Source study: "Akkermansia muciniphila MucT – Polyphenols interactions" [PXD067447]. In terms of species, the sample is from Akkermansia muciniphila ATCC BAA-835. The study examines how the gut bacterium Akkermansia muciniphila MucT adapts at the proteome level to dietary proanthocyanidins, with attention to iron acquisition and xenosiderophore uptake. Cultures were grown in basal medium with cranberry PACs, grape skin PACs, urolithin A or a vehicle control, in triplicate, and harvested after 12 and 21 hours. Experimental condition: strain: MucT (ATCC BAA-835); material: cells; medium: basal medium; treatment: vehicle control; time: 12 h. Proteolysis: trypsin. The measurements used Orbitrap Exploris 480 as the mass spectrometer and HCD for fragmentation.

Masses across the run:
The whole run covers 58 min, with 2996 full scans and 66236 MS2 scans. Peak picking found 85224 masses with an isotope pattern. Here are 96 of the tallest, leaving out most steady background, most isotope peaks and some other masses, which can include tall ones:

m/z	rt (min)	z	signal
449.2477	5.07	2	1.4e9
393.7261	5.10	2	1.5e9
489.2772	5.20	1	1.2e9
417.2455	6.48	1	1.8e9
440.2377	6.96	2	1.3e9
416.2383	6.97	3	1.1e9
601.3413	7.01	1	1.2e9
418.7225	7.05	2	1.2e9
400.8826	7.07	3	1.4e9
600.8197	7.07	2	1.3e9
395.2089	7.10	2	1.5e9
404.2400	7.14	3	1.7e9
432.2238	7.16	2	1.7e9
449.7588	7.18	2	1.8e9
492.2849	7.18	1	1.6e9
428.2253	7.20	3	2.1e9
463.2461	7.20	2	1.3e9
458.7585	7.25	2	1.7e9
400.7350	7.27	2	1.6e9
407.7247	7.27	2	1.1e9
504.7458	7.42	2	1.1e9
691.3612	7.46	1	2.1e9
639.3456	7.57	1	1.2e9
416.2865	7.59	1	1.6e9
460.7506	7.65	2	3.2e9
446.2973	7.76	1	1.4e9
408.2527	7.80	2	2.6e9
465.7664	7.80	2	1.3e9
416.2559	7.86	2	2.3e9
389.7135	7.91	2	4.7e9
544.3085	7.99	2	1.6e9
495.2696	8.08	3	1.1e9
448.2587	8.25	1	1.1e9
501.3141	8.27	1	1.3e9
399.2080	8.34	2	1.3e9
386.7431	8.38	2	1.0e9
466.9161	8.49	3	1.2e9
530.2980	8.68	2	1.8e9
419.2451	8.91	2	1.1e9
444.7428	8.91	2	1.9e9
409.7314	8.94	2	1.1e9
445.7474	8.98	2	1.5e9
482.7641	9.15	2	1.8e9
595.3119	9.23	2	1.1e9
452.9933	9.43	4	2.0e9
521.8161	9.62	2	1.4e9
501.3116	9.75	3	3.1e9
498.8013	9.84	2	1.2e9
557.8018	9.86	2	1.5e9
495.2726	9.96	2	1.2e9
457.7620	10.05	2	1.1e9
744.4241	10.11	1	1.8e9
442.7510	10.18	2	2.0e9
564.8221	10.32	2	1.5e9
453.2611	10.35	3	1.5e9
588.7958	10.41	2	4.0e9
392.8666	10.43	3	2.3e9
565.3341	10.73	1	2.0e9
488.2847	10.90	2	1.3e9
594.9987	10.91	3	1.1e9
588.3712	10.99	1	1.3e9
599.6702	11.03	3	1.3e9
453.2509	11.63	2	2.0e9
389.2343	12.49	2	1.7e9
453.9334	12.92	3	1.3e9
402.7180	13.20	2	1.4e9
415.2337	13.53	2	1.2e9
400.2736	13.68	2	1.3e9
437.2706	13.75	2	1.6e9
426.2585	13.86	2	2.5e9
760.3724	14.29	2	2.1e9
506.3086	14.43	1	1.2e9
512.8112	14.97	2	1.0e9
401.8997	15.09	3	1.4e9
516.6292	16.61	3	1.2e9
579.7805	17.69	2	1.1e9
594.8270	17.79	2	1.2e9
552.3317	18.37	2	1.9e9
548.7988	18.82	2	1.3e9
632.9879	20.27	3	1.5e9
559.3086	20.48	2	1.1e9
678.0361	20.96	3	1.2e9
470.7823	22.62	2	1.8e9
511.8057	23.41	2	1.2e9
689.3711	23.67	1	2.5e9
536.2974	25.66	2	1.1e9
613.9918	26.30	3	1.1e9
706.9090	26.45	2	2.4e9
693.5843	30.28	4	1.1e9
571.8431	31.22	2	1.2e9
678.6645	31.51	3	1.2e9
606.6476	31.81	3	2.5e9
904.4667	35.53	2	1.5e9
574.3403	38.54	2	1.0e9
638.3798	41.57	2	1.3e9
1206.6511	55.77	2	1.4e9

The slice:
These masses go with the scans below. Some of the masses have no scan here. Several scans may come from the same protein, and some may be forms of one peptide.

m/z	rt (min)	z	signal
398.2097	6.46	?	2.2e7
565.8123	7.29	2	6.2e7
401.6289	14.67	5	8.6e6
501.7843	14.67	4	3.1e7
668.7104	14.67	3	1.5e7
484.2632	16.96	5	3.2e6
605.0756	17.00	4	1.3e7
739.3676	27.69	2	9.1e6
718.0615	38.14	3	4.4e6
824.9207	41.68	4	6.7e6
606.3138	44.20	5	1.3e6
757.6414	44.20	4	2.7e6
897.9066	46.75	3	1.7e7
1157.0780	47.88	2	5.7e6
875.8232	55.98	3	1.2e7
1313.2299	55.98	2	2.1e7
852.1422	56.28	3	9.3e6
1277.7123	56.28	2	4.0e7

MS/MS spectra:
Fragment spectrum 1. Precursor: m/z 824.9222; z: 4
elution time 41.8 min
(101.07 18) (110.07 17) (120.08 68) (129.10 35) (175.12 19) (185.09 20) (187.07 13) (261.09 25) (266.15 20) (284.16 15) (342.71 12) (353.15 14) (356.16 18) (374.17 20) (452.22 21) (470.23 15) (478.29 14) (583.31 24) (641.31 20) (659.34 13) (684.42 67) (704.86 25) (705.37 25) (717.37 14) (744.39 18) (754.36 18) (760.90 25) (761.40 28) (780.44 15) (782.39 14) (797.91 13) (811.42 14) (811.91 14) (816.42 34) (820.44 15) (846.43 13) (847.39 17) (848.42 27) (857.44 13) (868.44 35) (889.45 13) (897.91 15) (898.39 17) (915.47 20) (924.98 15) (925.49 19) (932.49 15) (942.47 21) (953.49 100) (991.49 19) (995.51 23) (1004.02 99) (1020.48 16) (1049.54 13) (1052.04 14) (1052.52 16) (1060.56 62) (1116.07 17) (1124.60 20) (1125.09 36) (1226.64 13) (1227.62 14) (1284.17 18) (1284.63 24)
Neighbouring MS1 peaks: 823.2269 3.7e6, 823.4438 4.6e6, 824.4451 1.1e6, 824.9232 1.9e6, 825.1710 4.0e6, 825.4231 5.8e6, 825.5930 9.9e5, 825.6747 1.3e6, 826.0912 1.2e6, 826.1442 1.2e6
First choice: ADPSVLFDGFQLTGLNNVSYREVEQVDRK
Match confidence: probable
Protein: starch synthase (Amuc_1869, B2UN72)
Fragment annotation:
Q immonium: 101.07
F immonium: 120.08
y1-H2O: 129.10
internal PS: 185.09
b2: 187.07
internal PSV-H2O: 266.15
internal PSV: 284.16
b4-H2O: 353.15
b5-H2O: 452.22
b5: 470.23
b6: 583.31
internal PSVLFD: 659.34
y11++: 704.86
y11++ isotope: 705.37
y13++: 811.42
y14++: 868.44
y15++: 924.98
y15++ isotope: 925.49
y16++: 953.49
y17-NH3++: 995.51
y17++: 1004.02
y18-NH3++: 1052.04
y18++: 1060.56
y19-NH3++: 1116.07
y19++: 1124.60
y19++ isotope: 1125.09
y21++: 1226.64

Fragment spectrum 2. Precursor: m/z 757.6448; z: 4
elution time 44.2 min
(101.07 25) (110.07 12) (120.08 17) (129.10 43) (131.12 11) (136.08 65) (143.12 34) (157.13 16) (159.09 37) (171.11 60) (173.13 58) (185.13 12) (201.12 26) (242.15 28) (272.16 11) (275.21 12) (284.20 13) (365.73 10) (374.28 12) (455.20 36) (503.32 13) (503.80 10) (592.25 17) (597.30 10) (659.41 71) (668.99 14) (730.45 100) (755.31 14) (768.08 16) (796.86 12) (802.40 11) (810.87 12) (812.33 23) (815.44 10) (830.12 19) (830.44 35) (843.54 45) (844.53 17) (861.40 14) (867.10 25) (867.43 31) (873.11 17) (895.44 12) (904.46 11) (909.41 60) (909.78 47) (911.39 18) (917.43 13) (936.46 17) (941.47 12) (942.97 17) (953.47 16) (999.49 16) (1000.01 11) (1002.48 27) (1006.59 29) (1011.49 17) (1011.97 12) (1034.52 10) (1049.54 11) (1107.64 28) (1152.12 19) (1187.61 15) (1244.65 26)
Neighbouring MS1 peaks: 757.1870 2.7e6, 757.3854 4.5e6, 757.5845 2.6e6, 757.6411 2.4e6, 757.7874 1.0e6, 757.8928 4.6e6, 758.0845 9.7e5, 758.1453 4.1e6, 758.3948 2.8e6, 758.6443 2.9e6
First choice: VALQQDFDIIHAHDWMTYLAGVEVKK
Match confidence: confident
Protein: starch synthase (Amuc_1869, B2UN72)
Fragment annotation:
Q immonium: 101.07
H immonium: 110.07
F immonium: 120.08
y1-H2O: 129.10
Y immonium: 136.08
a2: 143.12
internal AL-CO: 157.13
W immonium: 159.09
b2: 171.11
internal AL: 185.13
internal LQ: 242.15
y2: 275.21
b3: 284.20
y7++: 365.73
y3: 374.28
y4: 503.32
y9++: 503.80
b15+++: 597.30
y6: 659.41
y7: 730.45
b7: 802.40
y8: 843.54
b15++: 895.44
b8: 917.43
y16++: 942.97
b17-H2O++: 1002.48
y9: 1006.59
b17++: 1011.49
y10: 1107.64

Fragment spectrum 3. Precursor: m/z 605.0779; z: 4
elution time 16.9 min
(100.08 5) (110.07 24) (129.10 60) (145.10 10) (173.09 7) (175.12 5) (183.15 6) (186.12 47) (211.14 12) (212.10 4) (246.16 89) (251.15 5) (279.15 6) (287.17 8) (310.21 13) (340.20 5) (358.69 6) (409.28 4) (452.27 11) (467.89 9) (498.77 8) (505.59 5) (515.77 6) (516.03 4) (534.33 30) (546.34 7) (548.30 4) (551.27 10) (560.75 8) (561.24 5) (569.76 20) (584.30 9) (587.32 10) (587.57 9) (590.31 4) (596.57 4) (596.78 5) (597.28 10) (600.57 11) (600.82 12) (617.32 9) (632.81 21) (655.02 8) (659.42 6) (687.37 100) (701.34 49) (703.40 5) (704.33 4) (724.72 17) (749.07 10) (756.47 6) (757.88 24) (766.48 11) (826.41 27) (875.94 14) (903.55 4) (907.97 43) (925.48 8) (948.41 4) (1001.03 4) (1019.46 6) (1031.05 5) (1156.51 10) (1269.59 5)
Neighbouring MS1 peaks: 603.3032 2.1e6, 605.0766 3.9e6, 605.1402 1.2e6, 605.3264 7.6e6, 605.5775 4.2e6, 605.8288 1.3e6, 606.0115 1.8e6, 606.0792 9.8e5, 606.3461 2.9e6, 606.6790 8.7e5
First choice: ATGKPLVVHLHASQFDRAGADAR
Match confidence: confident
Protein: starch synthase (Amuc_1869, B2UN72)
Fragment annotation:
H immonium: 110.07
a2: 145.10
b2: 173.09
y1: 175.12
internal PL-CO: 183.15
internal GK: 186.12
internal PL: 211.14
b3-H2O: 212.10
y2: 246.16
internal HL: 251.15
internal TGK: 287.17
internal PLV: 310.21
b4-H2O: 340.20
y7++: 358.69
internal PLVV: 409.28
b9++: 452.27
y13+++: 467.89
y14+++: 505.59
internal PLVVH: 546.34
y15+++: 551.27
y16+++: 584.30
y22++++: 587.32
y22++++ isotope: 587.57
y11++: 597.28
precursor-H2O++++: 600.57
precursor-NH3++++: 600.82
y17+++: 617.32
y12++: 632.81
y18+++: 655.02
internal PLVVHL: 659.42
y19+++: 687.37
y13++: 701.34
b21+++: 724.72
y21+++: 749.07
y14++: 757.88
b8: 766.48
y15++: 826.41
y16++: 875.94
b9: 903.55
y17++: 925.48

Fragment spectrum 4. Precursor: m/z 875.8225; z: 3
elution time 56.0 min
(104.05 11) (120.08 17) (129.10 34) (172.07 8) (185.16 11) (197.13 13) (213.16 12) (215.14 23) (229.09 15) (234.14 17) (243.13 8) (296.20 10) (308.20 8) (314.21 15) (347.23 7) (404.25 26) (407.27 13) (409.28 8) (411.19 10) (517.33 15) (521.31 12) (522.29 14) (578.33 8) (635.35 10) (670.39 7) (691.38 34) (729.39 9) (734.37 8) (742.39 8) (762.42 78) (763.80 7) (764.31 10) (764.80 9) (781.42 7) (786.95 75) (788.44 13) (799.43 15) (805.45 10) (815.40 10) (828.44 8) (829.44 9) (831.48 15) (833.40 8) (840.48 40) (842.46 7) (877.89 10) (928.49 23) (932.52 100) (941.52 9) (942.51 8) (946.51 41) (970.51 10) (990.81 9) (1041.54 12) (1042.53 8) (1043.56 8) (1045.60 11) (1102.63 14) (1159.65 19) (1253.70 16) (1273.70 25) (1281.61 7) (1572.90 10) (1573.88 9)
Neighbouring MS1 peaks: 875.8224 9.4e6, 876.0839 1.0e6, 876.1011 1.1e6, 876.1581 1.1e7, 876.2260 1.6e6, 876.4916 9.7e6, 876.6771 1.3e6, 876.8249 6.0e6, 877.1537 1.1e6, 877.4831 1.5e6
First choice: VLTLGWEFPPLVNGGLGIAC(pam)LGLSK
Match confidence: probable
Protein: starch synthase (Amuc_1869, B2UN72)
Fragment annotation:
F immonium: 120.08
y1-H2O: 129.10
internal NG: 172.07
a2: 185.16
internal LT-H2O: 197.13
b2: 213.16
internal LT: 215.14
internal NGG: 229.09
y2: 234.14
b3-H2O: 296.20
internal PPL: 308.20
b3: 314.21
y3: 347.23
y4: 404.25
internal PPLV: 407.27
b4-H2O: 409.28
y5: 517.33
internal PPLVN: 521.31
internal PPLVNG: 578.33
b6: 670.39
y6: 691.38
y7: 762.42
b7-H2O: 781.42
b7: 799.43
y17-H2O++: 831.48
y17++: 840.48
b8-H2O: 928.49
y9: 932.52
b8: 946.51
b9: 1043.56
y10: 1045.60
y11: 1102.63
y12: 1159.65
b11: 1253.70
y13: 1273.70

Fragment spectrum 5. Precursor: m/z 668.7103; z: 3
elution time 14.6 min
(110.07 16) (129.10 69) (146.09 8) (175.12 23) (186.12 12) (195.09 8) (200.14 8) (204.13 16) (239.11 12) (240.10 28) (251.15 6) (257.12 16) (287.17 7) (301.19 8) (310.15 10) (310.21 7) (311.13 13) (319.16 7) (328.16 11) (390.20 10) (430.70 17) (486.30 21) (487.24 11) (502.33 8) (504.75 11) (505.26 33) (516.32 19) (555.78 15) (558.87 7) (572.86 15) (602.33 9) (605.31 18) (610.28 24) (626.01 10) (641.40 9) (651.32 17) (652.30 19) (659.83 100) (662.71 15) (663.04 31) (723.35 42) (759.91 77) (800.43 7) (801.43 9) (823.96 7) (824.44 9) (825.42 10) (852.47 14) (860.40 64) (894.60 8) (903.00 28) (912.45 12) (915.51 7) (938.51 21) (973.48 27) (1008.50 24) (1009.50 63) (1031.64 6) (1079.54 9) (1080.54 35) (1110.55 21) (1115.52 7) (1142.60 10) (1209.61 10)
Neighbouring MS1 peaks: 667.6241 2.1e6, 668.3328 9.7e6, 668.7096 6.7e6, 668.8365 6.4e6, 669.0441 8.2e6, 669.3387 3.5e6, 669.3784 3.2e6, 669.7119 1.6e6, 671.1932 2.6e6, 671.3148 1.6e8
First choice: KATGKPLVVHLHASQFDR
Match confidence: confident
Protein: starch synthase (Amuc_1869, B2UN72)
Fragment annotation:
H immonium: 110.07
y1: 175.12
internal GK: 186.12
b2: 200.14
internal HL: 251.15
internal TGK: 287.17
b3: 301.19
internal PLV: 310.21
y7++: 430.70
b5: 486.30
b10++: 516.32
y9++: 555.78
b11++: 572.86
y16+++: 602.33
y10++: 605.31
y17+++: 626.01
b12++: 641.40
y5: 652.30
precursor-H2O+++: 662.71
precursor-NH3+++: 663.04
y6: 723.35
y13++: 759.91
y14++: 823.96
y15++: 852.47
y7: 860.40
y16++: 903.00
b17++: 915.51
y17++: 938.51
y8: 973.48
b10: 1031.64
y9: 1110.55
y10: 1209.61
Probable second peptide in the scan: QQAPSTIGYADGK (2+), giving y2 204.13, b2 257.12, y3 319.16, b3 328.16, y4 390.20, y6 610.28, y10 1008.50, y11 1079.54

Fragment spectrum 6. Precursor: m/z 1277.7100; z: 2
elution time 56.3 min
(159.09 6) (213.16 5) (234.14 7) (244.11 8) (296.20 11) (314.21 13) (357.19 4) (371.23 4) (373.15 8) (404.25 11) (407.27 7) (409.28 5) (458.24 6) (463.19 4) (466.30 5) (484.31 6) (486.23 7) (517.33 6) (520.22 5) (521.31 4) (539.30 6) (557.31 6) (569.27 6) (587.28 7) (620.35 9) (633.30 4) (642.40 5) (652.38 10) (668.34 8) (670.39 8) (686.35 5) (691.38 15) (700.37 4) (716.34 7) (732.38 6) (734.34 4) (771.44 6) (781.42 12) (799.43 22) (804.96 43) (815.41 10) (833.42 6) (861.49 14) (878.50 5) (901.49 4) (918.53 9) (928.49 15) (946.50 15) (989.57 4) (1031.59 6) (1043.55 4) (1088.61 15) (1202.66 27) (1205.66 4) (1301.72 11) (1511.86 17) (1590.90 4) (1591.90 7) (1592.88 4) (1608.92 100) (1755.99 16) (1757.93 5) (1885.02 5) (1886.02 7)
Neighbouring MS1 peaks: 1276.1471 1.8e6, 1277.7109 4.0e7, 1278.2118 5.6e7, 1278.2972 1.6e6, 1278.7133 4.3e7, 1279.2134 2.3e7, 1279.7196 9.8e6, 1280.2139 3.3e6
Against scan 4, this peptide measures about 71.04 Da lighter. Recurring here: that scan's b3, b6, b7, b8, b9, y2, y4 and y5. Moved by the same mass: that scan's y6 to 620.35, y7 to 691.38, y9 to 861.49, y11 to 1031.59, y12 to 1088.61.
First choice: VLTLGWEFPPLVNGGLGIACLGLSK
Match confidence: confident
Protein: starch synthase (Amuc_1869, B2UN72)
Fragment annotation:
W immonium: 159.09
b2: 213.16
y2: 234.14
internal GW: 244.11
b3-H2O: 296.20
b3: 314.21
internal LGW: 357.19
internal LGLS: 371.23
internal GWE: 373.15
y4: 404.25
internal PPLV: 407.27
b4-H2O: 409.28
internal TLGW: 458.24
b5-H2O: 466.30
b5: 484.31
internal LGWE: 486.23
y5: 517.33
internal GWEF: 520.22
internal PPLVN: 521.31
y6: 620.35
b6-H2O: 652.38
b6: 670.39
y7: 691.38
a7: 771.44
b7-H2O: 781.42
b7: 799.43
y17++: 804.96
y9: 861.49
y18++: 878.50
b8-H2O: 928.49
b8: 946.50
y11: 1031.59
b9: 1043.55
y12: 1088.61
y13: 1202.66
y14: 1301.72
y16: 1511.86
y17-H2O: 1590.90
y17-NH3: 1591.90
y17: 1608.92
y18: 1755.99
y19: 1885.02
y19 isotope: 1886.02

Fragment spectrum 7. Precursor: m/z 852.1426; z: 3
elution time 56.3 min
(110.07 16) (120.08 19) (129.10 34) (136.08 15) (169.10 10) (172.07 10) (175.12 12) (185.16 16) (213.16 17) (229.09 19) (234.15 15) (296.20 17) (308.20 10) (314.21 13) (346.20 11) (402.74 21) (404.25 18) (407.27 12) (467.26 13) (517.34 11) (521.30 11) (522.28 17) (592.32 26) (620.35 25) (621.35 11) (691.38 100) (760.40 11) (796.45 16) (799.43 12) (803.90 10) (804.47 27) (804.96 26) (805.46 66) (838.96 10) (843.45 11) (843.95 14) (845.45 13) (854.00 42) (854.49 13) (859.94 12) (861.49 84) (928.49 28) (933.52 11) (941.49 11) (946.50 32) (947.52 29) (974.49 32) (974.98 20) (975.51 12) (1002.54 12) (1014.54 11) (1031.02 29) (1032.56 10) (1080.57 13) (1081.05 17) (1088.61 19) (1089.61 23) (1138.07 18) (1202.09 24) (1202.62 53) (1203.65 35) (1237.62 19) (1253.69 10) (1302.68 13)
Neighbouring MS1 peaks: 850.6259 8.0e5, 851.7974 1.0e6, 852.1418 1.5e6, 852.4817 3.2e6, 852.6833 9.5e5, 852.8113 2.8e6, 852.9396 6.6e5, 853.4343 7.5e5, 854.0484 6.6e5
The same neutral mass as scan 6, in a different charge state and at about the same time. The peaks in common include scan 6's y2, y4, y5, y6, y7, y9, y12 and y17++.
First choice: VLTLGWEFPPLVNGGLGIACLGLSK
Match confidence: confident
Protein: starch synthase (Amuc_1869, B2UN72)
Fragment annotation:
F immonium: 120.08
y1-H2O: 129.10
a2: 185.16
b2: 213.16
internal NGG: 229.09
y2: 234.15
b3-H2O: 296.20
internal PPL: 308.20
b3: 314.21
y7++: 346.20
y8++: 402.74
y4: 404.25
internal PPLV: 407.27
y5: 517.34
y6: 620.35
y7: 691.38
y17-NH3++: 796.45
b7: 799.43
y8: 804.47
y17++: 804.96
y9: 861.49
b8-H2O: 928.49
b8: 946.50
y12: 1088.61
y12 isotope: 1089.61
b11: 1253.69

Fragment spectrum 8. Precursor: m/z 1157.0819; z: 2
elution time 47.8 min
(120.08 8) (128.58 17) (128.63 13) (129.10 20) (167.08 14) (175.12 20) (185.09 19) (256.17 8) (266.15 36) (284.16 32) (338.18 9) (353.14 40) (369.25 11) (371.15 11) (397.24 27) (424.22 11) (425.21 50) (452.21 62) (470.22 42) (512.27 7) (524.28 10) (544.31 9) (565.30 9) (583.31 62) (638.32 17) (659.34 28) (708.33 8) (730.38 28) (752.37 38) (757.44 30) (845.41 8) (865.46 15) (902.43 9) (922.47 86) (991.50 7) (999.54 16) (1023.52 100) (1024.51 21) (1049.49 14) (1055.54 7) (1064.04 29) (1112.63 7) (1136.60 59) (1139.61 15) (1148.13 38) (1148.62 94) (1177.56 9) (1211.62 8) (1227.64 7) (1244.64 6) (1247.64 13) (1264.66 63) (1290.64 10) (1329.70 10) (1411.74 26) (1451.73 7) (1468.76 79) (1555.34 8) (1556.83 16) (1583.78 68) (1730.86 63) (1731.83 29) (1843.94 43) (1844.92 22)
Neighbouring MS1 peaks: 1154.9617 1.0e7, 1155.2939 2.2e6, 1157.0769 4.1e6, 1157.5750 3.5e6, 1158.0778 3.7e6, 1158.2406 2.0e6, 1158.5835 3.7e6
First choice: ADPSVLFDGFQLTGLNNVSYR
Match confidence: confident
Protein: starch synthase (Amuc_1869, B2UN72)
Fragment annotation:
F immonium: 120.08
internal PS-H2O: 167.08
y1: 175.12
internal PS: 185.09
internal PSV-H2O: 266.15
internal PSV: 284.16
y2: 338.18
b4-H2O: 353.14
b4: 371.15
internal PSVL: 397.24
y3: 425.21
b5-H2O: 452.21
b5: 470.22
y4: 524.28
internal PSVLF: 544.31
b6-H2O: 565.30
b6: 583.31
y5: 638.32
internal PSVLFD: 659.34
b7: 730.38
y6: 752.37
b8: 845.41
y7: 865.46
b9: 902.43
y8: 922.47
y9: 1023.52
b10: 1049.49
y19-NH3++: 1055.54
y19++: 1064.04
y10: 1136.60
b11: 1177.56
y11-NH3: 1247.64
y11: 1264.66
b12: 1290.64
y12: 1411.74
y13-NH3: 1451.73
y13: 1468.76
y14: 1583.78
y15: 1730.86
y16: 1843.94

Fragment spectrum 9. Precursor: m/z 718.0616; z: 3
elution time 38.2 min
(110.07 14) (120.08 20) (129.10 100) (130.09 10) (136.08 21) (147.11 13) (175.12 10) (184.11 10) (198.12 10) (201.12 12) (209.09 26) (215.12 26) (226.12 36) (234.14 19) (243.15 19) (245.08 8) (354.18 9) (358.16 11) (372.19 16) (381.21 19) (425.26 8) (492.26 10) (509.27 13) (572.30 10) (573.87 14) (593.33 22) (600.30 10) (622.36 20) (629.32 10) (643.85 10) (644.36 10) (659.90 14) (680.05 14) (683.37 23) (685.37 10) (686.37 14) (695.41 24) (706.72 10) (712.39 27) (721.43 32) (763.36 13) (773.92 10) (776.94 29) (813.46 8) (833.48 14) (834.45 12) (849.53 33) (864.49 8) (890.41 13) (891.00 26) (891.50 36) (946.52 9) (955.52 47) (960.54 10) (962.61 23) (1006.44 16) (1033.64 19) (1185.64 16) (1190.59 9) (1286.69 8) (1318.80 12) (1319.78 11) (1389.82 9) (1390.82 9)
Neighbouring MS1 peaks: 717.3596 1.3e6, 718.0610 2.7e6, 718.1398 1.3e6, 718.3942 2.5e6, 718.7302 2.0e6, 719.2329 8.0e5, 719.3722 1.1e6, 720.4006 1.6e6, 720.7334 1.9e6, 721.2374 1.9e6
First choice: NKEDLYAGDLALKVIQFSK
Match confidence: confident
Protein: starch synthase (Amuc_1869, B2UN72)
Fragment annotation:
F immonium: 120.08
y1-H2O: 129.10
y1-NH3: 130.09
Y immonium: 136.08
y1: 147.11
b2-NH3: 226.12
y2: 234.14
b2: 243.15
internal ED: 245.08
b3-H2O: 354.18
internal EDL: 358.16
b3: 372.19
y3: 381.21
y7++: 425.26
y4: 509.27
a5: 572.30
y10++: 573.87
b5: 600.30
y5: 622.36
y12++: 659.90
y18+++: 680.05
y13++: 695.41
precursor-NH3+++: 712.39
y6: 721.43
b6: 763.36
y14++: 776.94
b15-H2O++: 813.46
y15++: 833.48
y7: 849.53
y16++: 891.00
y16++ isotope: 891.50
y17-H2O++: 946.52
y17++: 955.52
y8: 962.61
b9: 1006.44
y9: 1033.64
y12: 1318.80
y13: 1389.82
y13 isotope: 1390.82

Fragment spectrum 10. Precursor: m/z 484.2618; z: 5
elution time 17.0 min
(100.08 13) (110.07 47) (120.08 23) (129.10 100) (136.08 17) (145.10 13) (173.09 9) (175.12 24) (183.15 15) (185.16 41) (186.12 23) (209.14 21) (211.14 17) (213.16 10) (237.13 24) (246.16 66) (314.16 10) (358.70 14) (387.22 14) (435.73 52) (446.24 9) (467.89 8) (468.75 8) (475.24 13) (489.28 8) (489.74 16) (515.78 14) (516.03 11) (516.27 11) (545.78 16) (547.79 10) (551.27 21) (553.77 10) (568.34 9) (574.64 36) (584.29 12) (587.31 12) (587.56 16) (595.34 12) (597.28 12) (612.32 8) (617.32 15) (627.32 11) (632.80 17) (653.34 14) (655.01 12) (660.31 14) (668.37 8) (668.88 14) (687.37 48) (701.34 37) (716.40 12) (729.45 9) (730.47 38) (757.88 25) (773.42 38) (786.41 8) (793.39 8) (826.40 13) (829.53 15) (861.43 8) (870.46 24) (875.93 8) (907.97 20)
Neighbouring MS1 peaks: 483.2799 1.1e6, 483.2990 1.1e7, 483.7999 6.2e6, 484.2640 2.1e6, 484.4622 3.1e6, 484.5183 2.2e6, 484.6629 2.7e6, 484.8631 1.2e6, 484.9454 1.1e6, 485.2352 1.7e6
The same neutral mass as scan 3, at another charge and at about the same time. Recurring here: that scan's y14++, y15++, y15+++, y16++, y16+++, y17+++, y18+++ and y19+++.
First choice: ATGKPLVVHLHASQFDRAGADAR
Match confidence: confident
Protein: starch synthase (Amuc_1869, B2UN72)
Fragment annotation:
H immonium: 110.07
F immonium: 120.08
a2: 145.10
b2: 173.09
y1: 175.12
y2: 246.16
y7++: 358.70
y13+++: 467.89
y9++: 489.74
y15+++: 551.27
y10++: 553.77
b6: 568.34
y16+++: 584.29
y11++: 597.28
y17+++: 617.32
y12++: 632.80
y18+++: 655.01
y19+++: 687.37
y13++: 701.34
y14++: 757.88
y15++: 826.40
y16++: 875.93

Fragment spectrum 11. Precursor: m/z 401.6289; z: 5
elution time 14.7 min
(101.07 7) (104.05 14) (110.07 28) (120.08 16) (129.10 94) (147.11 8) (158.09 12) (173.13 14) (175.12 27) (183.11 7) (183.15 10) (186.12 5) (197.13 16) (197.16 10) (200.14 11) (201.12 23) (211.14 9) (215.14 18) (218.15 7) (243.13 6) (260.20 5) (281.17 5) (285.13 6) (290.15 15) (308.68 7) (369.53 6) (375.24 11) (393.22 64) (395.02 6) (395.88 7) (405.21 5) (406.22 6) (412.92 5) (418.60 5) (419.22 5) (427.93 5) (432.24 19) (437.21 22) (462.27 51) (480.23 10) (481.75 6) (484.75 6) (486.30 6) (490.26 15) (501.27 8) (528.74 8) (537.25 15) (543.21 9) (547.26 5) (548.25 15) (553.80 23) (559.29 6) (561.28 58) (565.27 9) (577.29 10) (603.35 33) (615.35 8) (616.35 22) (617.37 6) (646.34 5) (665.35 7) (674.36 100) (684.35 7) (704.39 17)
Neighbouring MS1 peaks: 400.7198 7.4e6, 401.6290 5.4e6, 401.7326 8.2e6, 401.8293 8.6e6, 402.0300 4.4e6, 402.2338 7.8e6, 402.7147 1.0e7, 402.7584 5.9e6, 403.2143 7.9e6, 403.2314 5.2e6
The same neutral mass as scan 5, in a different charge state and at about the same time. Recurring here: scan 5's b2, b5 and y1.
First choice: KATGKPLVVHLHASQFDR
Match confidence: probable
Protein: starch synthase (Amuc_1869, B2UN72)
Fragment annotation:
Q immonium: 101.07
H immonium: 110.07
F immonium: 120.08
y1-NH3: 158.09
y1: 175.12
b2-NH3: 183.11
b2: 200.14
y2: 290.15
b12+++: 427.93
y3: 437.21
b5: 486.30
y4-H2O: 547.26
y4-NH3: 548.25
y4: 565.27
y11-NH3++: 646.34

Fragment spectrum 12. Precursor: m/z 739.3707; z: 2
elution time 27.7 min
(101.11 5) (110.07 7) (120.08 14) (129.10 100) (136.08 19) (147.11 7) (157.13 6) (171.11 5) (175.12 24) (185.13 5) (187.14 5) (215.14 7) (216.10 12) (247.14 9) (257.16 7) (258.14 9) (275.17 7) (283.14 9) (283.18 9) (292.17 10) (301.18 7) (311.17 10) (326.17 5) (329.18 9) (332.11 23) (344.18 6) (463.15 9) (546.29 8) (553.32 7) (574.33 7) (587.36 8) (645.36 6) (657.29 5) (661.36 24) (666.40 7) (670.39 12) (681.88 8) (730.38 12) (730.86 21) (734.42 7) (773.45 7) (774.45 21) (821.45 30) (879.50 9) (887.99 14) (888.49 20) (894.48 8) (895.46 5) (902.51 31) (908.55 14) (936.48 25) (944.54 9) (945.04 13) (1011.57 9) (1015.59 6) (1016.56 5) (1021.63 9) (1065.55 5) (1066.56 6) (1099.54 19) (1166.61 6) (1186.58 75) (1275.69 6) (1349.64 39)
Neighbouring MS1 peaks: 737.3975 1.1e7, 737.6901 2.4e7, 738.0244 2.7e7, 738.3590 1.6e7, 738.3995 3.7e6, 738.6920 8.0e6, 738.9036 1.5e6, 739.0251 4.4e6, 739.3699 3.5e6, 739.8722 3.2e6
First choice: KYSYDSFALVER
Match confidence: confident
Protein: starch synthase (Amuc_1869, B2UN72)
Fragment annotation:
a1: 101.11
F immonium: 120.08
Y immonium: 136.08
y1: 175.12
b2: 292.17
y5: 587.36
b5: 657.29
precursor-NH3++: 730.86
y6: 734.42
y7: 821.45
y8: 936.48
y9: 1099.54
y10: 1186.58
y11: 1349.64

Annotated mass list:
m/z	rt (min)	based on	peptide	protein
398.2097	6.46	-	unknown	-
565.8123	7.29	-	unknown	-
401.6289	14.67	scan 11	KATGKPLVVHLHASQFDR	starch synthase (B2UN72)
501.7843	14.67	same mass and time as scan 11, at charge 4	KATGKPLVVHLHASQFDR	starch synthase (B2UN72)
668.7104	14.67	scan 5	KATGKPLVVHLHASQFDR	starch synthase (B2UN72)
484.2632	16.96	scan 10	ATGKPLVVHLHASQFDRAGADAR	starch synthase (B2UN72)
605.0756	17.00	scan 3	ATGKPLVVHLHASQFDRAGADAR	starch synthase (B2UN72)
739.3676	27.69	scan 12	KYSYDSFALVER	starch synthase (B2UN72)
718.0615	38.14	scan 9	NKEDLYAGDLALKVIQFSK	starch synthase (B2UN72)
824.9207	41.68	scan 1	ADPSVLFDGFQLTGLNNVSYREVEQVDRK	starch synthase (B2UN72)
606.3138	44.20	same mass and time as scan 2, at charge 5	VALQQDFDIIHAHDWMTYLAGVEVKK	starch synthase (B2UN72)
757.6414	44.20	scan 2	VALQQDFDIIHAHDWMTYLAGVEVKK	starch synthase (B2UN72)
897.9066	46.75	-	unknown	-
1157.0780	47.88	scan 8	ADPSVLFDGFQLTGLNNVSYR	starch synthase (B2UN72)
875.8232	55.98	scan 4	VLTLGWEFPPLVNGGLGIAC(pam)LGLSK	starch synthase (B2UN72)
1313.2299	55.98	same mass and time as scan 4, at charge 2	VLTLGWEFPPLVNGGLGIAC(pam)LGLSK	starch synthase (B2UN72)
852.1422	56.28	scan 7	VLTLGWEFPPLVNGGLGIACLGLSK	starch synthase (B2UN72)
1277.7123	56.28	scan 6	VLTLGWEFPPLVNGGLGIACLGLSK	starch synthase (B2UN72)

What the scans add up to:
- Scans 1, 2, 3, 4, 5, 6, 7, 8, 9, 10, 11 and 12: 8 peptides of starch synthase (Amuc_1869, B2UN72). These scans cover residues 6-30, 45-84, 125-143 and 148-196 of its 432 residues.